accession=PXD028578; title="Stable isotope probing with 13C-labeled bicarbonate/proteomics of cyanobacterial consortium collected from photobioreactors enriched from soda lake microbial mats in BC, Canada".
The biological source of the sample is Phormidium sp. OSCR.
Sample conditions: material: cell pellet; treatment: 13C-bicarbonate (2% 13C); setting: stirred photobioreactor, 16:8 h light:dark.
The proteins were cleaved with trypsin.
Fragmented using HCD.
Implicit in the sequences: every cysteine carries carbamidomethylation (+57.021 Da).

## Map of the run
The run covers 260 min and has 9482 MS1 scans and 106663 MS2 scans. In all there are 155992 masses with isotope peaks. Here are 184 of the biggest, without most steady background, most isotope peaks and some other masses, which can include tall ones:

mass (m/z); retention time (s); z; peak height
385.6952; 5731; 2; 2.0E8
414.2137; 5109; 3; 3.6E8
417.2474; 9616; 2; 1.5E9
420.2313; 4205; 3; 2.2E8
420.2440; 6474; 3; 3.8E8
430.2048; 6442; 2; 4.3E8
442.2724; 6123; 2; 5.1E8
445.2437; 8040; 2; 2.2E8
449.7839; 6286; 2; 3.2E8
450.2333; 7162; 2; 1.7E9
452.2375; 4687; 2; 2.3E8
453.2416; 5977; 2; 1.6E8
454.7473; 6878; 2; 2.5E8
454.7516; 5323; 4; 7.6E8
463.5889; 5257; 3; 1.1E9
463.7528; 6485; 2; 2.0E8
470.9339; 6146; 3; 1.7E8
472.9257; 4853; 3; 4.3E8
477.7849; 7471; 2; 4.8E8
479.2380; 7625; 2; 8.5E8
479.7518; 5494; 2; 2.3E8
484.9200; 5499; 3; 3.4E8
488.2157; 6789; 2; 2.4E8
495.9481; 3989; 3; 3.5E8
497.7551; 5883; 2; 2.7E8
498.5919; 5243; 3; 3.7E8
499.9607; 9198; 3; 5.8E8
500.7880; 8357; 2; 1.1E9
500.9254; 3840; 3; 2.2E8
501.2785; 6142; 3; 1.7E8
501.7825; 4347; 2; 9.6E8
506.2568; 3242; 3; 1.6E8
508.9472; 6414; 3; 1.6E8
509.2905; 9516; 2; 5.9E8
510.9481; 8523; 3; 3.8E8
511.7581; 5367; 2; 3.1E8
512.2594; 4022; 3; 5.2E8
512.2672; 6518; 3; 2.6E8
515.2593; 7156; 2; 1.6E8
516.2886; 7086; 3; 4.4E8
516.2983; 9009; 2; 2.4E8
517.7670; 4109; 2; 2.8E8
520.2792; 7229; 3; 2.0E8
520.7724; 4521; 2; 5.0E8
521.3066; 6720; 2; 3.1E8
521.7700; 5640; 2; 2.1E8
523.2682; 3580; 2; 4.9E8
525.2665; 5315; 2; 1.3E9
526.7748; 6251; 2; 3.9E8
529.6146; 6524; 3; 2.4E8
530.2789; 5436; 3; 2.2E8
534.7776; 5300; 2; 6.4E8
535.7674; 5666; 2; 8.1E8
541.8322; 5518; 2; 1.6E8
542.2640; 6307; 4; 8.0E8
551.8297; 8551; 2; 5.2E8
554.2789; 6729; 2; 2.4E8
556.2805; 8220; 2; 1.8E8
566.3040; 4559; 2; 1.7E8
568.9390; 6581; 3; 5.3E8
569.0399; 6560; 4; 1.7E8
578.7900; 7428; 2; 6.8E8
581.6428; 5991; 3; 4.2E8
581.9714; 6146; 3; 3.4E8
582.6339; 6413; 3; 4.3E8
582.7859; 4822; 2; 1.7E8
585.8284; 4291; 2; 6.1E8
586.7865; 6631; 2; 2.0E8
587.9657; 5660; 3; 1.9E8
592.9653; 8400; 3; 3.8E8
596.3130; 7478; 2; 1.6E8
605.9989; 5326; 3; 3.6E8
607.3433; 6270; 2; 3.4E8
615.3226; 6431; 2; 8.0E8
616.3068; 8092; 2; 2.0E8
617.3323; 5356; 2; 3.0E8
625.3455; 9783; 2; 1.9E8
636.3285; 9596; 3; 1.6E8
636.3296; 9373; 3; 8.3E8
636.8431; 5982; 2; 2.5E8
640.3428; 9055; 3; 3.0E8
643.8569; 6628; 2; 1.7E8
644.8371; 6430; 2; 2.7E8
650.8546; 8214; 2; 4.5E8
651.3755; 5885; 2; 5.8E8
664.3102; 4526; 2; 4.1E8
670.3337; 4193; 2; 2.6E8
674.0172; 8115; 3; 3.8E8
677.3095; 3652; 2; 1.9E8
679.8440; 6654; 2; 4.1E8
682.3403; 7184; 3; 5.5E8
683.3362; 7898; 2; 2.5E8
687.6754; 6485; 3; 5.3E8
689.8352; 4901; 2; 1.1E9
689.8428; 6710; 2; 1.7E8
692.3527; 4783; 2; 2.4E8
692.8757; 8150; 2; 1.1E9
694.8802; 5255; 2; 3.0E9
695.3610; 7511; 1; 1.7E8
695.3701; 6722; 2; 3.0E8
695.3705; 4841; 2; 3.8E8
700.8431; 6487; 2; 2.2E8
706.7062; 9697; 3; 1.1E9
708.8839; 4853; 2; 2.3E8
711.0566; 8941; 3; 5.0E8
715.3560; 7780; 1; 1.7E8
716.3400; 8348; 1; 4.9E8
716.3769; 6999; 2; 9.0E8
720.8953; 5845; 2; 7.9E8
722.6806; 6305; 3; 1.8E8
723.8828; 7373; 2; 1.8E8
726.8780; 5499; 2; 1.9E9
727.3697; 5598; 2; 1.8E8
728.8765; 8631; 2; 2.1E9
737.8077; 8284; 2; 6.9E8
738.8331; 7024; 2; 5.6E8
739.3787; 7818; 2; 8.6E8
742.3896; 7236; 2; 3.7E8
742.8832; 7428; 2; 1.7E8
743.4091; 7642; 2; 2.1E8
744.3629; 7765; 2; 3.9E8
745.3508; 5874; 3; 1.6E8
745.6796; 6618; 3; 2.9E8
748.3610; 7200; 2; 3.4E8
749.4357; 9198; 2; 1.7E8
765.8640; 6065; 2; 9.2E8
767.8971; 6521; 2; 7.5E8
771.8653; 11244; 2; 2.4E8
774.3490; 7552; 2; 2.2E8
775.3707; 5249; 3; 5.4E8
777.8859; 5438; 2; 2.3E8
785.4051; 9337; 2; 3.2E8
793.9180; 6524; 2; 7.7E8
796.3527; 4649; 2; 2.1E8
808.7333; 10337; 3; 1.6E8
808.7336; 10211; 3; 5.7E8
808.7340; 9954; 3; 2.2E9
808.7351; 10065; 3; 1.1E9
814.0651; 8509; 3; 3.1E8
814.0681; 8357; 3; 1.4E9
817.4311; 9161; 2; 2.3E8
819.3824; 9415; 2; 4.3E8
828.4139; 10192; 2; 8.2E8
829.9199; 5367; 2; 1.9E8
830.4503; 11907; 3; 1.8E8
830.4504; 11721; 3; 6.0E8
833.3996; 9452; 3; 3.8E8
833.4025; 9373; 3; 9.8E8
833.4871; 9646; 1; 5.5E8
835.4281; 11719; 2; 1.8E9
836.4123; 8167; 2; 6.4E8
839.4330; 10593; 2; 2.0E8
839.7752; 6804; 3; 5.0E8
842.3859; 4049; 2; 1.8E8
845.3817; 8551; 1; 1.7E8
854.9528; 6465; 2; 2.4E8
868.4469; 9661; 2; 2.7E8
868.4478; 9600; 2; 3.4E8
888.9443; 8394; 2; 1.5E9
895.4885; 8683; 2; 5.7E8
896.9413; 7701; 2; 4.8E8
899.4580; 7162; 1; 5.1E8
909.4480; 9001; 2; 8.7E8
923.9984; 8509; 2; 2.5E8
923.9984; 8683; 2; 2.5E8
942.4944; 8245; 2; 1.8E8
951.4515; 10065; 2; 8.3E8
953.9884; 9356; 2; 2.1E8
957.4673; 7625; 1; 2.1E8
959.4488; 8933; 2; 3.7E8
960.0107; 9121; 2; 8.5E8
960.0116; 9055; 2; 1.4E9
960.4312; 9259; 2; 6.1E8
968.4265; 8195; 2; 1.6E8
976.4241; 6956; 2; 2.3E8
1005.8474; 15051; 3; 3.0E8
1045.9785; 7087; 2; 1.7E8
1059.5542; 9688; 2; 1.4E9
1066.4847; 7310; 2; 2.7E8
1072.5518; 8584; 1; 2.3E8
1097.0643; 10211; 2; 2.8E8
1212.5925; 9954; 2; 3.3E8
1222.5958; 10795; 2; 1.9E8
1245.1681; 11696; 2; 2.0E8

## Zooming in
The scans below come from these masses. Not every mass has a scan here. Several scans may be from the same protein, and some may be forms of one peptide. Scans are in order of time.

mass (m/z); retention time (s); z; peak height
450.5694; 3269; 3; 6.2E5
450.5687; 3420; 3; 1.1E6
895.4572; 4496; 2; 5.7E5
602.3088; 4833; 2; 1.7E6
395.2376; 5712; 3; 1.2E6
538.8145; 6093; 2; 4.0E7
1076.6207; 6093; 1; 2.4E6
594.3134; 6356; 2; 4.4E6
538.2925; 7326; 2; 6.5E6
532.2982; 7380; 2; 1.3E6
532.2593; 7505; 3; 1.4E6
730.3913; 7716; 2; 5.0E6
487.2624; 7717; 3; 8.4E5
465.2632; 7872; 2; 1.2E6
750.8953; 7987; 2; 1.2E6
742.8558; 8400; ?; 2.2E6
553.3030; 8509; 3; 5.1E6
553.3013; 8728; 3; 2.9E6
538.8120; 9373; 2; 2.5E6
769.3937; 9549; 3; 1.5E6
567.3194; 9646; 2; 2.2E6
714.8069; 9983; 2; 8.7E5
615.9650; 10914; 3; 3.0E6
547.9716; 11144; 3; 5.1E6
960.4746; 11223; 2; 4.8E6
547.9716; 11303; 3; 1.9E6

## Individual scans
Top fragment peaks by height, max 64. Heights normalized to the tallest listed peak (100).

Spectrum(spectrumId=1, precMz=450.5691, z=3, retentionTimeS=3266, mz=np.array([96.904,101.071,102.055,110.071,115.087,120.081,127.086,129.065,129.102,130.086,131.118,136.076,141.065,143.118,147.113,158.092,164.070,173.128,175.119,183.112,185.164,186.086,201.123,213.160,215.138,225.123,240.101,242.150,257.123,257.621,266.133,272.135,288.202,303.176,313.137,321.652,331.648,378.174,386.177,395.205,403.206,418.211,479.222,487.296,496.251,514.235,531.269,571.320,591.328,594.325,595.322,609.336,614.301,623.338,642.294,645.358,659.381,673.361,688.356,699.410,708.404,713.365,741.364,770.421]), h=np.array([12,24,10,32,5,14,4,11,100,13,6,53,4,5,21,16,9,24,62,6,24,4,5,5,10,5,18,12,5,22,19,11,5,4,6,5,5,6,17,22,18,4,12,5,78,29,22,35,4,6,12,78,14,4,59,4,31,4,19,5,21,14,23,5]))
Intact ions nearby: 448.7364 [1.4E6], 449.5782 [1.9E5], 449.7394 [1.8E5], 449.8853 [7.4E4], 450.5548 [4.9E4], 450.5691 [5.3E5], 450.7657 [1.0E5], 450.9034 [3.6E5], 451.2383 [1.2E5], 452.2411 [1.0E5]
Peak annotations:
y1 +R	175.119
y3 +GY	395.205
y4 +T	496.251
y5 +I	609.336
y6 +V	708.404
b2 +RD	272.135
b3 +N	386.177
b4 +Q	514.235
b4(2+)	257.621
b5 +Q	642.294
b5(2+)	321.652
b6 +V	741.364
y1-17	158.092
y3-17	378.174
y4-17	479.222
y5-18	591.328
y9-17(2+)	531.269
b5-17(2+)	313.137
a5	614.301
a6	713.365
internal-VI-28	185.164
internal-VI	213.160
internal-IT	215.138
internal-QQ	257.123
imm. Q	101.071
imm. Y	136.076
Interpretation: RDNQQVITGYR (very strong)

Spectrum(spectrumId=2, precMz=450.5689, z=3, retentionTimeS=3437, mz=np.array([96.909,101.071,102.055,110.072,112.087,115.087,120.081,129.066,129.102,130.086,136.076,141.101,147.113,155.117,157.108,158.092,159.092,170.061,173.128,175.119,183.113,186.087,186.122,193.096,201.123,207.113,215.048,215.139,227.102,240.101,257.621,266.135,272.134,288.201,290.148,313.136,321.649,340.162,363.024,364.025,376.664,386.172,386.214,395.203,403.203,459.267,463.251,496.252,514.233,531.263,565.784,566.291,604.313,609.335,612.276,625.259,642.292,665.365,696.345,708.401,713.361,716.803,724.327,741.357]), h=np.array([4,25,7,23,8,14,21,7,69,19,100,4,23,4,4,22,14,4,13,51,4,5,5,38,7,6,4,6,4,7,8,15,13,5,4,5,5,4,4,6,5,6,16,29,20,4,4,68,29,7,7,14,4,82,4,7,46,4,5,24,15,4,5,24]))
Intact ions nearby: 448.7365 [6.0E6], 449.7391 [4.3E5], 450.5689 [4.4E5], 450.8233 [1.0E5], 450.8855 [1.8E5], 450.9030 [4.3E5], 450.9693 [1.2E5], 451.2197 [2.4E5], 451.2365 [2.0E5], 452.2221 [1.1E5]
The same precursor as scan 1, but 3 min later. The peaks in common include that scan's b5, b5(2+), b6, y1, y3, y4, y5 and y6.
Peak annotations:
y1 +R	175.119
y3 +GY	395.203
y4 +T	496.252
y5 +I	609.335
y6 +V	708.401
b2 +RD	272.134
b3 +N	386.172
b4 +Q	514.233
b4(2+)	257.621
b5 +Q	642.292
b5(2+)	321.649
b6 +V	741.357
y1-18	157.108
y1-17	158.092
y9-17(2+)	531.263
b5-17	625.259
b5-17(2+)	313.136
b6-17	724.327
a6	713.361
internal-IT	215.139
imm. Q	101.071
imm. R-17	112.087
imm. Y	136.076
Interpretation: RDNQQVITGYR (very strong)

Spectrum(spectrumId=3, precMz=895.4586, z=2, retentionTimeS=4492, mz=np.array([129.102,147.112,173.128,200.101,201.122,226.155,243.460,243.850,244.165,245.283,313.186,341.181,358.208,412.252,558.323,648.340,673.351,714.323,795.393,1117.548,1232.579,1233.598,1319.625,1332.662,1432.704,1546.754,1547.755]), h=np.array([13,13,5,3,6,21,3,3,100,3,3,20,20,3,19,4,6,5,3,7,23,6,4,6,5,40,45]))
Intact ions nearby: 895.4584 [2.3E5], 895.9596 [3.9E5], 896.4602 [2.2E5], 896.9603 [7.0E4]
Peak annotations: -
Interpretation: none found

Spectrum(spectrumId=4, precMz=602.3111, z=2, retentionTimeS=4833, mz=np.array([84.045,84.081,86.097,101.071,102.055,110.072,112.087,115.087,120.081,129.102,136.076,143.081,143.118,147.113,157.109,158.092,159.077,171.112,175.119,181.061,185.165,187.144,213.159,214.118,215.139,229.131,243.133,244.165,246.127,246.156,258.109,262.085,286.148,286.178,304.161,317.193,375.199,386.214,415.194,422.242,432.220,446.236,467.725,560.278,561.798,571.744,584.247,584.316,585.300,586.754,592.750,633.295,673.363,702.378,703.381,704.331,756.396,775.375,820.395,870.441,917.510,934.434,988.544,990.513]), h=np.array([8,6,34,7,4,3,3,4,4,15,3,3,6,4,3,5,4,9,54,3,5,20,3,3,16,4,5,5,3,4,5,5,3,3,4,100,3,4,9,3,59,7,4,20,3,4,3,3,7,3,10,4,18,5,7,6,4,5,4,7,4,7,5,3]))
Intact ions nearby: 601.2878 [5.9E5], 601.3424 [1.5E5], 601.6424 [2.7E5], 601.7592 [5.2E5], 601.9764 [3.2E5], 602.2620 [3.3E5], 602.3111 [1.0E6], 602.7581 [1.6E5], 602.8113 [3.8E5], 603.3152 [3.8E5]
Peak annotations:
y1 +R	175.119
y2 +E	304.161
y3 +A	375.199
y4 +A	446.236
y5 +N	560.278
y6 +I	673.363
y7 +M[Oxidation]	820.395
y8 +N	934.434
y8(2+)	467.725
b2 +IG	171.112
y1-18	157.109
y1-17	158.092
y2-18	286.148
y7-64	756.396
y8-64	870.441
a2	143.118
imm. E-18	84.045
imm. L/I	86.097
imm. E	102.055
imm. R-17	112.087
Interpretation: IGVNM[Oxidation]INAAER (very strong)

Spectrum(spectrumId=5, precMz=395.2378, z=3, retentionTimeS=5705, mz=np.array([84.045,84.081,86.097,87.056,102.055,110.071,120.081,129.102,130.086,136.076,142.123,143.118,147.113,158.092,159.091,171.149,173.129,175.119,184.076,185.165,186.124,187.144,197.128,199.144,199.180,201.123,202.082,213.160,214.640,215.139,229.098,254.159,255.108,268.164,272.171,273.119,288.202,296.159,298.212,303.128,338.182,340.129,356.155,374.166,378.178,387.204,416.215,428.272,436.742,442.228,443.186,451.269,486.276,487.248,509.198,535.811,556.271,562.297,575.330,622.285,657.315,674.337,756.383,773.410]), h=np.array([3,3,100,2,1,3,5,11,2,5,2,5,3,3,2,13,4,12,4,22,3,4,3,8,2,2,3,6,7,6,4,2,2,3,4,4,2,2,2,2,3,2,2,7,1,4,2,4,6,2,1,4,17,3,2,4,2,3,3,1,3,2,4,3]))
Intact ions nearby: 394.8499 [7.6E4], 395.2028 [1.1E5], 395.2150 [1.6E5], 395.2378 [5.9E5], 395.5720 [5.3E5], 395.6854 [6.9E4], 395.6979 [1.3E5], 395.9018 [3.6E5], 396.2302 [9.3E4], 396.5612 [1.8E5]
Peak annotations:
y1 +R	175.119
y2 +P	272.171
y3 +R	428.272
y3(2+)	214.640
y5 +MD	674.337
y6 +V	773.410
y6(2+)	387.204
y7(2+) +V	436.742
y8(2+) +V	486.276
y9(2+) +V	535.811
b2 +LV	213.160
y1-17	158.092
y2-18	254.159
y5-17	657.315
y6-17	756.383
a2	185.165
internal-VV-28	171.149
internal-VV	199.144
internal-VVV	298.212
imm. L/I	86.097
Interpretation: LVVVVMDRPR (very strong)
Source protein: D-fructose 1,6-bisphosphatase class 2/sedoheptulose 1,7-bisphosphatase (Osc7112_4212, K9VMW1, Phormidium nigroviride)

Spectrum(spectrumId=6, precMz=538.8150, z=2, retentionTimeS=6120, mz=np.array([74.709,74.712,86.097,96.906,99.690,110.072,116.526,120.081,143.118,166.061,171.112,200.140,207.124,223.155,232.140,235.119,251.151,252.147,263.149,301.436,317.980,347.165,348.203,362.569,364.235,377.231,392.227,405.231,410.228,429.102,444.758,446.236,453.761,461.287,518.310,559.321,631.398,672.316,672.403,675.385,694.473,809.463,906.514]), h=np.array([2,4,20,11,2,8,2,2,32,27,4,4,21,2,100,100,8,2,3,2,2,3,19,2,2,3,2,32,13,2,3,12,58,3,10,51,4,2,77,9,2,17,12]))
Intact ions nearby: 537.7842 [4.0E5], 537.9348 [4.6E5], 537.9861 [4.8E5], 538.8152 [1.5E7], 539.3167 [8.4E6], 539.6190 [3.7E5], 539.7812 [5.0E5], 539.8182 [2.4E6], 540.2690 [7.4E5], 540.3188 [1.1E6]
Peak annotations:
y2 +GR	232.140
y3 +D	347.165
y4 +V	446.236
y5 +I	559.321
y6 +L	672.403
y7 +H	809.463
y8 +P	906.514
y8(2+)	453.761
b2 +GL	171.112
b5 +PHL	518.310
b6 +I	631.398
y8-18(2+)	444.758
a2	143.118
internal-PH-28	207.124
internal-HL-28	223.155
internal-PH	235.119
internal-HL	251.151
internal-LPH	348.203
internal-HLI	364.235
internal-LPHL	461.287
internal-PHLIVD	675.385
imm. L/I	86.097
imm. H	110.072
Interpretation: GLPHLIVDGR (very strong)

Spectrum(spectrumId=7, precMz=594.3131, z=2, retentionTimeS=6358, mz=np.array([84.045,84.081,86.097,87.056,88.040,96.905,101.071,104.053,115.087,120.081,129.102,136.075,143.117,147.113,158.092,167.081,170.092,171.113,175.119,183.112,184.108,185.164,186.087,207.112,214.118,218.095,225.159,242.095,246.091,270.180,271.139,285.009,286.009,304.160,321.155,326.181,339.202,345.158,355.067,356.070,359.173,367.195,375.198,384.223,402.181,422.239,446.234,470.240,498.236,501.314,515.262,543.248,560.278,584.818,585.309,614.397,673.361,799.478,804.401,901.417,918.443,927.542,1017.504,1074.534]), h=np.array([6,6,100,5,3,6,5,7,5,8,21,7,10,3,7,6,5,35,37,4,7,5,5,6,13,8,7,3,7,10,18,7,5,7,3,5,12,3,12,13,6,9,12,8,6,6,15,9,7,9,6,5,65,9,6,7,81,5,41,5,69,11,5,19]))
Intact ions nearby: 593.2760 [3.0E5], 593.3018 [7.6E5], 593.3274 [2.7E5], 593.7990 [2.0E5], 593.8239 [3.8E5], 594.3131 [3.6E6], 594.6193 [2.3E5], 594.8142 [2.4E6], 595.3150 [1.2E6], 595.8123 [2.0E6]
Against scan 4, the neutral mass is about 16.00 Da lighter. Shared peaks include that scan's b2, y1, y2, y3, y4, y5 and y6. Shifted by that mass: scan 4's y7 to 804.401, y8 to 918.443.
Peak annotations:
y1 +R	175.119
y2 +E	304.160
y3 +A	375.198
y4 +A	446.234
y5 +N	560.278
y6 +I	673.361
y7 +M	804.401
y8 +N	918.443
y9 +V	1017.504
y10 +G	1074.534
b2 +IG	171.113
b3 +V	270.180
b4 +N	384.223
b5 +M	515.262
y1-17	158.092
y5-17	543.248
y8-17	901.417
b4-17	367.195
b5-17	498.236
a2	143.117
p-18(2+)	585.309
internal-NA	186.087
internal-VN	214.118
internal-NM-28	218.095
internal-NM	246.091
internal-GVN	271.139
internal-VNM	345.158
internal-NMI	359.173
internal-GVNM	402.181
imm. E-18	84.045
imm. L/I	86.097
imm. N	87.056
imm. M	104.053
Interpretation: IGVNMINAAER (very strong)

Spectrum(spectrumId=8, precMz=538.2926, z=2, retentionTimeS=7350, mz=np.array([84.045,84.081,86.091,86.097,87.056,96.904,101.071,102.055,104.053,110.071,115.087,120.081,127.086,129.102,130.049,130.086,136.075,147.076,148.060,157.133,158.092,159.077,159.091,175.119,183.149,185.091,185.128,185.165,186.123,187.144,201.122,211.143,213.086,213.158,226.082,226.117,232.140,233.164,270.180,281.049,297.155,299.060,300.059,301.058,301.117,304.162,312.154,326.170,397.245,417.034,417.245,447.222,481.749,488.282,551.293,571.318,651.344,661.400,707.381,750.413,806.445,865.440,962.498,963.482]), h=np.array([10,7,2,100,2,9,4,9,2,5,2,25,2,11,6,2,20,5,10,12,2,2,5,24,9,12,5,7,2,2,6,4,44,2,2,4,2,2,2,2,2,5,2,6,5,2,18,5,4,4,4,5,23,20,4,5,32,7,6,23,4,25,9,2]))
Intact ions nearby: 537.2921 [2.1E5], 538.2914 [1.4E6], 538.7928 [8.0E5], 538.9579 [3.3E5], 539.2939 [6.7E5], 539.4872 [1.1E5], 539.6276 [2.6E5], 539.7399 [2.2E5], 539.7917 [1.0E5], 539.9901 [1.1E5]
Peak annotations:
y1 +R	175.119
y2 +E	304.162
y3 +L	417.245
y4 +A	488.282
y5 +Y	651.344
y6 +V	750.413
y7 +D	865.440
y8 +P	962.498
y8(2+)	481.749
b2 +IP	211.143
b3 +D	326.170
y1-17	158.092
a2	183.149
internal-AL-28	157.133
internal-PD-28	185.091
internal-AL	185.128
internal-PD	213.086
internal-PDV	312.154
imm. E-18	84.045
imm. L/I	86.097
imm. E	102.055
imm. Y	136.075
Interpretation: IPDVYALER (very strong)

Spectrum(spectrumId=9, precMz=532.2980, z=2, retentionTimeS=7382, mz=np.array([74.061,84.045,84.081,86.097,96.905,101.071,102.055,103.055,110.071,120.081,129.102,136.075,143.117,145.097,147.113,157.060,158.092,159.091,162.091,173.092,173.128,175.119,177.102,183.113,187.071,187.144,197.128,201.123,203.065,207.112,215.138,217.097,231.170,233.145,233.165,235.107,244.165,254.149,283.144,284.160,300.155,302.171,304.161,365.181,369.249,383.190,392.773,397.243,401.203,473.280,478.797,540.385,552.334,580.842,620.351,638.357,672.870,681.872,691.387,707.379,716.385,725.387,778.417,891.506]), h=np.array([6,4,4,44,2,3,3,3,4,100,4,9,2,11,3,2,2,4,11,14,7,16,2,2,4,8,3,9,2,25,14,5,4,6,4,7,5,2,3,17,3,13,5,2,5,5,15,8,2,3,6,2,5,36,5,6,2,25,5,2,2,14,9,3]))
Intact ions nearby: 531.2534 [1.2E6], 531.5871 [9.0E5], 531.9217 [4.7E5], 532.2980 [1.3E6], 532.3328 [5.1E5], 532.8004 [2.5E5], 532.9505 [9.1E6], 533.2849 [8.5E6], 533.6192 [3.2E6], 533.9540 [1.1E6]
Peak annotations:
y1 +R	175.119
y4 +ANI	473.280
y5 +F	620.351
y6 +A	691.387
y7 +S	778.417
y8 +L	891.506
b2 +TA	173.092
y1-17	158.092
a1	74.061
a2	145.097
internal-LS-28	173.128
internal-LS-18	183.113
internal-LS	201.123
imm. L/I	86.097
imm. F	120.081
Interpretation: TALSAFANIR (very strong)

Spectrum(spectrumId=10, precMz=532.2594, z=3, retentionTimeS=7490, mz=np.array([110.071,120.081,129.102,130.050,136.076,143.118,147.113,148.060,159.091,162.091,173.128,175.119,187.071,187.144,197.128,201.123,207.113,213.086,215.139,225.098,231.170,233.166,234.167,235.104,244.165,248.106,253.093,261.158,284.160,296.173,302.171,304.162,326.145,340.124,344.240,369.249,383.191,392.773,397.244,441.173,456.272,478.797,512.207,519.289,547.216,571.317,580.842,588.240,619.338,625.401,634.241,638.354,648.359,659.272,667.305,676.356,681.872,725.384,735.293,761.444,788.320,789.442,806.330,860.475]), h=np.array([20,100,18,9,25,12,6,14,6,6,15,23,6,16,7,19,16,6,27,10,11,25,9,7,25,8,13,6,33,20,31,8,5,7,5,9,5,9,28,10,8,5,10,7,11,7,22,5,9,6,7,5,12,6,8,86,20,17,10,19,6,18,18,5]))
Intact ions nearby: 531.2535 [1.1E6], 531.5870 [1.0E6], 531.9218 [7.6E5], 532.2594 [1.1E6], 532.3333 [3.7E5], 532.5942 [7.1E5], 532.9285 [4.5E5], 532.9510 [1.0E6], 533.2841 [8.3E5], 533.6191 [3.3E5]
Peak annotations:
y1 +E	148.060
y4 +HDF	547.216
y5 +S	634.241
y6 +T	735.293
y7 +A	806.330
b3 +RIW	456.272
b4 +Y	619.338
b5 +G	676.356
b6 +I	789.442
b7 +A	860.475
y1-18	130.050
y7-18	788.320
a5	648.359
a6	761.444
internal-TSH	326.145
internal-SHD	340.124
internal-TSHD	441.173
imm. H	110.071
imm. F	120.081
imm. Y	136.076
imm. W	159.091
Interpretation: RIWYGIATSHDFE (very strong)

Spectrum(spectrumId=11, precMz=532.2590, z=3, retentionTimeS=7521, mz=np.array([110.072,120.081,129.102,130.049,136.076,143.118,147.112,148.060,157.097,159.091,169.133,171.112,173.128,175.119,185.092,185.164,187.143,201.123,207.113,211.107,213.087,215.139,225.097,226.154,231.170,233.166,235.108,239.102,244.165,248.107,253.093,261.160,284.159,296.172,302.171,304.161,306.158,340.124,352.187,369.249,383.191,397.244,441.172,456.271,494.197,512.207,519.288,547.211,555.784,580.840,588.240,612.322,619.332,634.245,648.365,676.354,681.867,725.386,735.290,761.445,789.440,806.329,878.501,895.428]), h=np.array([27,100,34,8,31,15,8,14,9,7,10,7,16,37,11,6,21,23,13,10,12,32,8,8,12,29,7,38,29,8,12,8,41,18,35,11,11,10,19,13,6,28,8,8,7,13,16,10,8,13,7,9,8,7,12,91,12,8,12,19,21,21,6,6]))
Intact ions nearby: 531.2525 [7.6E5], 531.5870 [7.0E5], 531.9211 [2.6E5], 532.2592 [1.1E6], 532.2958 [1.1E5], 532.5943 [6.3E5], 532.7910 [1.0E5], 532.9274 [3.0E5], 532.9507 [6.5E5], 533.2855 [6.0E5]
The same precursor as scan 10. Shared peaks include that scan's b4, b5, b6, y1, y4, y5, y6 and y7.
Peak annotations:
y1 +E	148.060
y4 +HDF	547.211
y5 +S	634.245
y6 +T	735.290
y7 +A	806.329
b3 +RIW	456.271
b4 +Y	619.332
b5 +G	676.354
b6 +I	789.440
y1-18	130.049
a6	761.445
internal-SHD	340.124
internal-TSHD	441.172
imm. H	110.072
imm. F	120.081
imm. Y	136.076
imm. W	159.091
Interpretation: RIWYGIATSHDFE (very strong)

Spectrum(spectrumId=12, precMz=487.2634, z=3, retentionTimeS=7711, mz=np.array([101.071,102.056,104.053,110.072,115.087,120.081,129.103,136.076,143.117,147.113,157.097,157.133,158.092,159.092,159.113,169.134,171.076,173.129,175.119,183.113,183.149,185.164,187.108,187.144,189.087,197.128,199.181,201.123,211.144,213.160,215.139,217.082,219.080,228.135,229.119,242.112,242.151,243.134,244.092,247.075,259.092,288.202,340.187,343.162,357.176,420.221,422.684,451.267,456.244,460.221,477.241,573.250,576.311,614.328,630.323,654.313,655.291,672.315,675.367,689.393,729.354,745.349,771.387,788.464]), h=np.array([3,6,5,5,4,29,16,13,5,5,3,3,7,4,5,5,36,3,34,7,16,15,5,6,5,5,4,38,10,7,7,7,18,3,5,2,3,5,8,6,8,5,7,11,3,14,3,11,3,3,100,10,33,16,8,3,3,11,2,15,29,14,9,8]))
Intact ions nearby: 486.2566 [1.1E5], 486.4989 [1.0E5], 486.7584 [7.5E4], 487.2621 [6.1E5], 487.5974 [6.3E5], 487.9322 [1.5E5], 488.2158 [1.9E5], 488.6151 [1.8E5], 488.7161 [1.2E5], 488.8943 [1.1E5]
Peak annotations:
y1 +R	175.119
y4 +GST	420.221
y5 +G	477.241
y6 +V	576.311
y7 +L	689.393
y8 +V	788.464
b2 +TD	217.082
b5 +INE	573.250
b6 +V	672.315
b7 +V	771.387
y1-17	158.092
b6-18	654.313
b6-17	655.291
a2	189.087
internal-DIN	343.162
internal-INE	357.176
internal-INEV	456.244
imm. E	102.056
Interpretation: TDINEVVLVGGSTR (very strong)

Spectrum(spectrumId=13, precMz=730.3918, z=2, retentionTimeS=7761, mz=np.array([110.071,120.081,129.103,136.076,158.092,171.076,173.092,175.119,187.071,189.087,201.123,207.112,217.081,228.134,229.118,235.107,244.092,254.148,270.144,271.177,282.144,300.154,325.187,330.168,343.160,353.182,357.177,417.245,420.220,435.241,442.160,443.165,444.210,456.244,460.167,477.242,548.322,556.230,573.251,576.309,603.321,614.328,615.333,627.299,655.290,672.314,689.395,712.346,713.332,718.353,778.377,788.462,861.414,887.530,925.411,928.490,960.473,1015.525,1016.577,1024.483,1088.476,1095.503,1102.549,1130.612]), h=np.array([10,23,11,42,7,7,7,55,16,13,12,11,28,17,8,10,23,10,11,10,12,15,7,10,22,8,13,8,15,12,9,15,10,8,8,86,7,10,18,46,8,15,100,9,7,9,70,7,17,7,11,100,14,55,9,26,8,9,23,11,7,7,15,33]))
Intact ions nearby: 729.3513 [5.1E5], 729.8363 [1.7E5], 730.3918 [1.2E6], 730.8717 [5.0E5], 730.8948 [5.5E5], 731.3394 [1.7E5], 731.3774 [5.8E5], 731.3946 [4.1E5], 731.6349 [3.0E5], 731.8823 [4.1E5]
Same neutral mass as scan 12, in a different charge state. Recurring here: that scan's b5, b6, y1, y4, y5, y6, y7 and y8.
Peak annotations:
y1 +R	175.119
y4 +GST	420.220
y5 +G	477.242
y6 +V	576.309
y7 +L	689.395
y8 +V	788.462
y9 +V	887.530
y10 +E	1016.577
y11 +N	1130.612
b2 +TD	217.081
b3 +I	330.168
b4 +N	444.210
b5 +E	573.251
b6 +V	672.314
y1-17	158.092
b5-17	556.230
b6-17	655.290
a2	189.087
internal-DI-28	201.123
internal-IN	228.134
internal-DI	229.118
internal-NE	244.092
internal-DIN	343.160
internal-INE	357.177
internal-INEV	456.244
Interpretation: TDINEVVLVGGSTR (very strong)

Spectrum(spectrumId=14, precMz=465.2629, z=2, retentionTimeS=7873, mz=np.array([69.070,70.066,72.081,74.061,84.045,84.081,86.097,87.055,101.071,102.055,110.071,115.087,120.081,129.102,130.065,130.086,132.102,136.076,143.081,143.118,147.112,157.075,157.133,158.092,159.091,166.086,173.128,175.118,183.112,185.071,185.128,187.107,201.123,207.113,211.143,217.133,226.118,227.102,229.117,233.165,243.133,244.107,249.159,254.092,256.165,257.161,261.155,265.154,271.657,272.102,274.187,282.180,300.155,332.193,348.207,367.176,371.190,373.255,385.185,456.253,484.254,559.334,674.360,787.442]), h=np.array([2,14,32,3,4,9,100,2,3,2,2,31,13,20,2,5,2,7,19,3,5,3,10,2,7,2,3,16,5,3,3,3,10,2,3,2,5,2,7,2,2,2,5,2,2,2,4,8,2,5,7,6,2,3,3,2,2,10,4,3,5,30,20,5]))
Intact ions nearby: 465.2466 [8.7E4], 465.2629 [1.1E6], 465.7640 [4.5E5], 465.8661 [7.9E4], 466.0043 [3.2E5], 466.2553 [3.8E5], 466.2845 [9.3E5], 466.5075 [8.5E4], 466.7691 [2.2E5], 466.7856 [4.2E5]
Peak annotations:
y1 +R	175.118
y2 +V	274.187
y3 +V	373.255
y4 +W	559.334
y5 +D	674.360
y6 +L	787.442
b2 +AA	143.081
b3 +L	256.165
b4 +D	371.190
y1-17	158.092
y2-17	257.161
y4-17(2+)	271.657
a2	115.087
p-18(2+)	456.253
internal-AL-28	157.133
internal-AL	185.128
internal-LD-28	201.123
internal-LD	229.117
internal-ALD	300.155
imm. V	72.081
imm. L/I	86.097
imm. W	159.091
Interpretation: AALDWVVR (very strong)

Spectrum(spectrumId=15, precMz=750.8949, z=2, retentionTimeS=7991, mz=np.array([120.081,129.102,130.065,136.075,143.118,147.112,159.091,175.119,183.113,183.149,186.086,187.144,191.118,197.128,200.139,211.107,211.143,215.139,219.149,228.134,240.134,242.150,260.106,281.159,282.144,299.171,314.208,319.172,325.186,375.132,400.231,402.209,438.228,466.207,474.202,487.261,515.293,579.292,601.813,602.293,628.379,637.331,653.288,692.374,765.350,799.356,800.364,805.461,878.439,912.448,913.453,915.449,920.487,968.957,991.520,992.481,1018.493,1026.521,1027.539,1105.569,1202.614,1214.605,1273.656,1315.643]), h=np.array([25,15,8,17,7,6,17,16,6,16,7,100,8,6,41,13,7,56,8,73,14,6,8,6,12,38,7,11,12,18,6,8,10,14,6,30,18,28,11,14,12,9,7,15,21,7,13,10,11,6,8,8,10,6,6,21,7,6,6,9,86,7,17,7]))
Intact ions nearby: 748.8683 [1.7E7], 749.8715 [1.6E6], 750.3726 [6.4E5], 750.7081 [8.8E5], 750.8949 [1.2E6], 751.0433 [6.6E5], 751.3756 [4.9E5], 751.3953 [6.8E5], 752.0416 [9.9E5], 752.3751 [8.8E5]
Peak annotations:
y1 +R	175.119
y3 +PQ	400.231
y4 +S	487.261
y5 +D	602.293
y6 +Y	765.350
y7 +L	878.439
y8 +N	992.481
y9 +L	1105.569
y10 +P	1202.614
y10(2+)	601.813
y11 +A	1273.656
y11(2+)	637.331
b2 +NL	228.134
b3 +A	299.171
b2-17	211.107
b3-18	281.159
b3-17	282.144
a2	200.139
internal-PL-28	183.149
internal-PL	211.143
internal-PLN	325.186
imm. Y	136.075
Interpretation: NLAPLNLYDSPQR (very strong)

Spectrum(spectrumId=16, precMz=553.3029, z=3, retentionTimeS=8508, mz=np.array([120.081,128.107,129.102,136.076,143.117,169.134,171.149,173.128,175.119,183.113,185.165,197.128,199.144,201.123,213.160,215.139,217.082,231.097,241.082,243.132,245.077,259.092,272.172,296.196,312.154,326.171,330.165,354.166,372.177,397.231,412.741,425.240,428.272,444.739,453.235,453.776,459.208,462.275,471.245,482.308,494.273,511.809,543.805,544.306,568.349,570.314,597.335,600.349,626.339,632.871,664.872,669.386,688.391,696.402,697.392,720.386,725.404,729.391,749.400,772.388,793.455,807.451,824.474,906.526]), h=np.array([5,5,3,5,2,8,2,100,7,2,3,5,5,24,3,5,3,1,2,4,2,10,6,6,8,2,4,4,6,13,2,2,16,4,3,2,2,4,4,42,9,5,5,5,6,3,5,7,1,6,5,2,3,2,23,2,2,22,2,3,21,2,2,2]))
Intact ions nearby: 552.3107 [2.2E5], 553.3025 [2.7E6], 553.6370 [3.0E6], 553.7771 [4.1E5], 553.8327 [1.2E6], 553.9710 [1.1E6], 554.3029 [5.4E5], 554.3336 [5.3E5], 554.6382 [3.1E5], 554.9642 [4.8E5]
Peak annotations: -
Interpretation: unknown

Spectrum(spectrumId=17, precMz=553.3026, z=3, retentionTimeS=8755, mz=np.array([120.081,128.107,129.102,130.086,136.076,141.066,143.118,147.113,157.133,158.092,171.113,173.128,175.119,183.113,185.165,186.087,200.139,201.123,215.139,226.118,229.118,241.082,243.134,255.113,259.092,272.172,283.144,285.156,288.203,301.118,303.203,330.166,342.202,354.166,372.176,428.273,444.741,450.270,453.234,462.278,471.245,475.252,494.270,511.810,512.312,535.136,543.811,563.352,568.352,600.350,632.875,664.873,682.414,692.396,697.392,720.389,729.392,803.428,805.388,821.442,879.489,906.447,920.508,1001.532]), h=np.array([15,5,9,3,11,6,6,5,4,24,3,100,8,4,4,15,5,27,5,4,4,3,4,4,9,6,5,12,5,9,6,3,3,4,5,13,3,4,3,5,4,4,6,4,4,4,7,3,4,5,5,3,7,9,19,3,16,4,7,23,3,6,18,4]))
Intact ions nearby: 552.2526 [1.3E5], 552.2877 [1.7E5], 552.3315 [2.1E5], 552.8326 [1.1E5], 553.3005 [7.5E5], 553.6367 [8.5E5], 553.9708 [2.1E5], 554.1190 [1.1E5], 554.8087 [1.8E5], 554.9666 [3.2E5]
Peak annotations: -
Interpretation: unassigned

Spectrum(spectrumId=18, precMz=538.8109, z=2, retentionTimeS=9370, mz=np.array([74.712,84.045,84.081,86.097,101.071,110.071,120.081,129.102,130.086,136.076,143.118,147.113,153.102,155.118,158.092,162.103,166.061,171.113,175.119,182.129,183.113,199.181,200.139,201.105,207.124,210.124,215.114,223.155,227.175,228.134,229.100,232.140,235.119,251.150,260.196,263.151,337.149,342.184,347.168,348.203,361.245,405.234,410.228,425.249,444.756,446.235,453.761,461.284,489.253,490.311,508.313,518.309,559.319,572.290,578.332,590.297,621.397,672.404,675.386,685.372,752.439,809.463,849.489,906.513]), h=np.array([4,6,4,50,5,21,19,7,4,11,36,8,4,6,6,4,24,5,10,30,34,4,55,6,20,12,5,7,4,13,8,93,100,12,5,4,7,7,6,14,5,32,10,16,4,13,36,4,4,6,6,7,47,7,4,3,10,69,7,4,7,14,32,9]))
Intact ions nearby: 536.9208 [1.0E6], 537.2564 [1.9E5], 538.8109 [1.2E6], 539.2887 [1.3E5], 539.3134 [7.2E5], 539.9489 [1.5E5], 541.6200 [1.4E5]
Same precursor as scan 6, but 54 min later. The peaks in common include scan 6's y2, y3, y4, y5, y6, y7, y8 and y8(2+).
Peak annotations:
y1 +R	175.119
y2 +G	232.140
y3 +D	347.168
y4 +V	446.235
y5 +I	559.319
y6 +L	672.404
y7 +H	809.463
y7(2+)	405.234
y8 +P	906.513
y8(2+)	453.761
b2 +GL	171.113
b5 +PHL	518.309
y1-17	158.092
y2-17	215.114
y8-18(2+)	444.756
b2-18	153.102
a2	143.118
a5	490.311
internal-LI-28	199.181
internal-PH-28	207.124
internal-HL-28	223.155
internal-LI	227.175
internal-PH	235.119
internal-HL	251.150
internal-LPH	348.203
internal-LPHL	461.284
internal-PHLIVD	675.386
imm. L/I	86.097
imm. H	110.071
Interpretation: GLPHLIVDGR (strong)

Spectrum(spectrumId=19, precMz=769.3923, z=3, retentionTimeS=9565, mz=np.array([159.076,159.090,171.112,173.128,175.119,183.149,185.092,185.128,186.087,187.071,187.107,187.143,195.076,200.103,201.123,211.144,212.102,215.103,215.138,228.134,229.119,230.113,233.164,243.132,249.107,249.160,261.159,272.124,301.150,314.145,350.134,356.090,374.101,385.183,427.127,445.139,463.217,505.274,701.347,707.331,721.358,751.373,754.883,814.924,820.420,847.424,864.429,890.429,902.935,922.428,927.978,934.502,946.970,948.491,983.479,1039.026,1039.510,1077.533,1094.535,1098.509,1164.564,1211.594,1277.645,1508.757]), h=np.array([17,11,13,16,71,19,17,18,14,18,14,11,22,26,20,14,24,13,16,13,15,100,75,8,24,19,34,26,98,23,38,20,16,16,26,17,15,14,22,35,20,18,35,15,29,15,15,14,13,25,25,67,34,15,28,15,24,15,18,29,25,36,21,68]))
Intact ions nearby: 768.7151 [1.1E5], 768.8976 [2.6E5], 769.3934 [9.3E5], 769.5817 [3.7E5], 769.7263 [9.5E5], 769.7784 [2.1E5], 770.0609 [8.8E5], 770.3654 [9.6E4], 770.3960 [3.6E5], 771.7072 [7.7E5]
Peak annotations:
y1 +R	175.119
y4 +DSK	505.274
y6 +SD	707.331
y7 +L	820.420
y8 +Y	983.479
y9 +D	1098.509
y10 +L	1211.594
y13 +PSI	1508.757
y13(2+)	754.883
y15(2+) +NA	847.424
y17(2+) +AQ	946.970
y19(2+) +AI	1039.026
b2 +TQ	230.113
b3 +A	301.150
y16-17(2+)	902.935
b2-18	212.102
internal-SI-28	173.128
internal-PS	185.092
internal-AI	185.128
internal-NA	186.087
internal-QA	200.103
internal-SI	201.123
internal-LD	229.119
internal-AQN	314.145
internal-AQNA	385.183
Interpretation: TQAIAQNAPSILDYLSDDSKR (very strong)

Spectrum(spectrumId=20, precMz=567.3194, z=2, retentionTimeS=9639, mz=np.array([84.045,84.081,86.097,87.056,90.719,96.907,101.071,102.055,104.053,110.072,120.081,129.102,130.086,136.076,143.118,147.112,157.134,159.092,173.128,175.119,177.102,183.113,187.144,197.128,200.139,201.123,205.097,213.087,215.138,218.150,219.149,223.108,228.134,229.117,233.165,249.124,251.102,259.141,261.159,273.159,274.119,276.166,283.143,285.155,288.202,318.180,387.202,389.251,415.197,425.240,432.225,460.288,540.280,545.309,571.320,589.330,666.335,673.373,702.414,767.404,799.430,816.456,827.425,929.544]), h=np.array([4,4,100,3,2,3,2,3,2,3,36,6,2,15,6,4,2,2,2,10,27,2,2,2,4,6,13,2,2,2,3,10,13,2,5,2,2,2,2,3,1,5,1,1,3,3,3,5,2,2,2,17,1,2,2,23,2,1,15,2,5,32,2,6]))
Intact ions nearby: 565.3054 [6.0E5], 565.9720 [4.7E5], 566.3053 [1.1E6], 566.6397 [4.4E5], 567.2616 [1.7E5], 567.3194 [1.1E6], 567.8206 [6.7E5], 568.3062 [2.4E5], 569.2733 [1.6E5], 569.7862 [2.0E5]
Peak annotations:
y1 +R	175.119
y2 +T	276.166
y3 +L	389.251
y4 +A	460.288
y5 +E	589.330
y6 +L	702.414
y7 +N	816.456
y8 +I	929.544
b2 +GF	205.097
b3 +I	318.180
b4 +N	432.225
b5 +L	545.309
y2-17	259.141
y5-18	571.320
y7-17	799.430
b4-17	415.197
a2	177.102
internal-LT-28	187.144
internal-LT-18	197.128
internal-IN-28	200.139
internal-LT	215.138
internal-IN	228.134
internal-FI-28	233.165
internal-FI	261.159
imm. E-18	84.045
imm. L/I	86.097
imm. N	87.056
imm. E	102.055
imm. F	120.081
Interpretation: GFINLEALTR (very strong)

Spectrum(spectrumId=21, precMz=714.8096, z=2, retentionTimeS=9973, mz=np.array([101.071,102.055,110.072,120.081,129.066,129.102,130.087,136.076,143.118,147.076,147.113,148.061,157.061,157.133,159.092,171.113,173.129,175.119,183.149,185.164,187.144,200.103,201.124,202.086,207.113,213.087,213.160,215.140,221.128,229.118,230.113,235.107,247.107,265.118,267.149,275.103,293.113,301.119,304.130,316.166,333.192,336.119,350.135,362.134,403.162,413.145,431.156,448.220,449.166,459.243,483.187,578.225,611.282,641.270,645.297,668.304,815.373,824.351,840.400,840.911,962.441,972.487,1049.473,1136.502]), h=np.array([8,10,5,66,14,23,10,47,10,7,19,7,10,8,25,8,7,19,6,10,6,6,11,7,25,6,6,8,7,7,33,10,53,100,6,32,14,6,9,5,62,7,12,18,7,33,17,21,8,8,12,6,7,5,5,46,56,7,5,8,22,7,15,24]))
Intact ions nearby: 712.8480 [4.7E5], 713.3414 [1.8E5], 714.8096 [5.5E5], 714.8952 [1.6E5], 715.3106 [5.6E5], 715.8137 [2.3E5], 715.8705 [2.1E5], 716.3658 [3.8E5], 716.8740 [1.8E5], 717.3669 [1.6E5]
Peak annotations:
y1 +K	147.113
y2 +W	333.192
y3 +D	448.220
y4 +Y	611.282
y5 +G	668.304
y6 +F	815.373
y7 +F	962.441
y8 +S	1049.473
y9 +S	1136.502
b2 +EY	293.113
y1-18	129.102
y1-17	130.087
y2-17	316.166
b2-18	275.103
b3-18	362.134
b4-18	449.166
a1	102.055
a2	265.118
internal-SF-28	207.113
internal-SF	235.107
internal-GYD	336.119
internal-FGYD	483.187
imm. F	120.081
imm. Y	136.076
imm. W	159.092
Interpretation: EYSSFFGYDWK (very strong)

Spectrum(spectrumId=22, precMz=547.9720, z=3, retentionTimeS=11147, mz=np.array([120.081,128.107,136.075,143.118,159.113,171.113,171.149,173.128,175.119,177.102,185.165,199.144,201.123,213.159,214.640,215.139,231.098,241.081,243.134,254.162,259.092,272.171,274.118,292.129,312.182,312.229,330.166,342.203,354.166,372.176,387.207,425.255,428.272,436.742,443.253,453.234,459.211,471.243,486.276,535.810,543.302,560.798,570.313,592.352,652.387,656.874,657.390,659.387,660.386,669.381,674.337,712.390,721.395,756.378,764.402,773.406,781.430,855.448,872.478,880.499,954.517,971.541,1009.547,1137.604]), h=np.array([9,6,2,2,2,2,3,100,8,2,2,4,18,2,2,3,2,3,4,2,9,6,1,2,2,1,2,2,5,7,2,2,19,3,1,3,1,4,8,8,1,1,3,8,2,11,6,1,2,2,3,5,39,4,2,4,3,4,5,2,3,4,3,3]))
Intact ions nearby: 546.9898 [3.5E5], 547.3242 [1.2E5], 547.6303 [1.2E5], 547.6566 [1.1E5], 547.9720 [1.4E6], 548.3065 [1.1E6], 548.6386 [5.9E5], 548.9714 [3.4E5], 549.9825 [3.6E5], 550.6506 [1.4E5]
Peak annotations: -
Interpretation: not identified

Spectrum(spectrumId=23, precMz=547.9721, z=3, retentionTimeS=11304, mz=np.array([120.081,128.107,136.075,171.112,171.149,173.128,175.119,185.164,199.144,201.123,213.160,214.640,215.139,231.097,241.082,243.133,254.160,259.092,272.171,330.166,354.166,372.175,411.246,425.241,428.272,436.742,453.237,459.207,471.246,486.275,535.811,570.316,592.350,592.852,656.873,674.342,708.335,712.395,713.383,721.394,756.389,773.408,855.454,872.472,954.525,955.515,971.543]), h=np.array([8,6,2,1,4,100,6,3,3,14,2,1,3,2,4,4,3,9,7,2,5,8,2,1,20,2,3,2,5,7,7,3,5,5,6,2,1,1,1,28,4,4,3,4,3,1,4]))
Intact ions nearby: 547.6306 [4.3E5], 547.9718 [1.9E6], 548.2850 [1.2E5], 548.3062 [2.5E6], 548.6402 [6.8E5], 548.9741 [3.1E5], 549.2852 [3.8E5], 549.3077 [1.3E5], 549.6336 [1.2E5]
Peak annotations: -
Interpretation: no peptide assigned

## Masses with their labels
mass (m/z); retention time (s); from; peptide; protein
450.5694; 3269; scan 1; RDNQQVITGYR; -
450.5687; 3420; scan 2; RDNQQVITGYR; -
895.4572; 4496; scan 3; unknown; -
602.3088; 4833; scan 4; IGVNM[Oxidation]INAAER; -
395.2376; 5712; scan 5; LVVVVMDRPR; D-fructose 1,6-bisphosphatase class 2/sedoheptulose 1,7-bisphosphatase (K9VMW1)
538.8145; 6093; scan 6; GLPHLIVDGR; -
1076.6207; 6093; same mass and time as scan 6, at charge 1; GLPHLIVDGR; -
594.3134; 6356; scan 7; IGVNMINAAER; -
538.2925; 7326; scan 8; IPDVYALER; -
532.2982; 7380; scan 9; TALSAFANIR; -
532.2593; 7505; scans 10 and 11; RIWYGIATSHDFE; -
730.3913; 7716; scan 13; TDINEVVLVGGSTR; -
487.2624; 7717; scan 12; TDINEVVLVGGSTR; -
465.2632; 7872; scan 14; AALDWVVR; -
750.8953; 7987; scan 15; NLAPLNLYDSPQR; -
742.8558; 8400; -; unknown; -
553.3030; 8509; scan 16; unknown; -
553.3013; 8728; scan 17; unknown; -
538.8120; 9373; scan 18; GLPHLIVDGR; -
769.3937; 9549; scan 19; TQAIAQNAPSILDYLSDDSKR; -
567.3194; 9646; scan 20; GFINLEALTR; -
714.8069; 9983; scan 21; EYSSFFGYDWK; -
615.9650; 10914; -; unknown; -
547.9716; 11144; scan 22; unknown; -
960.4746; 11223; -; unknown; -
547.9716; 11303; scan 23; unknown; -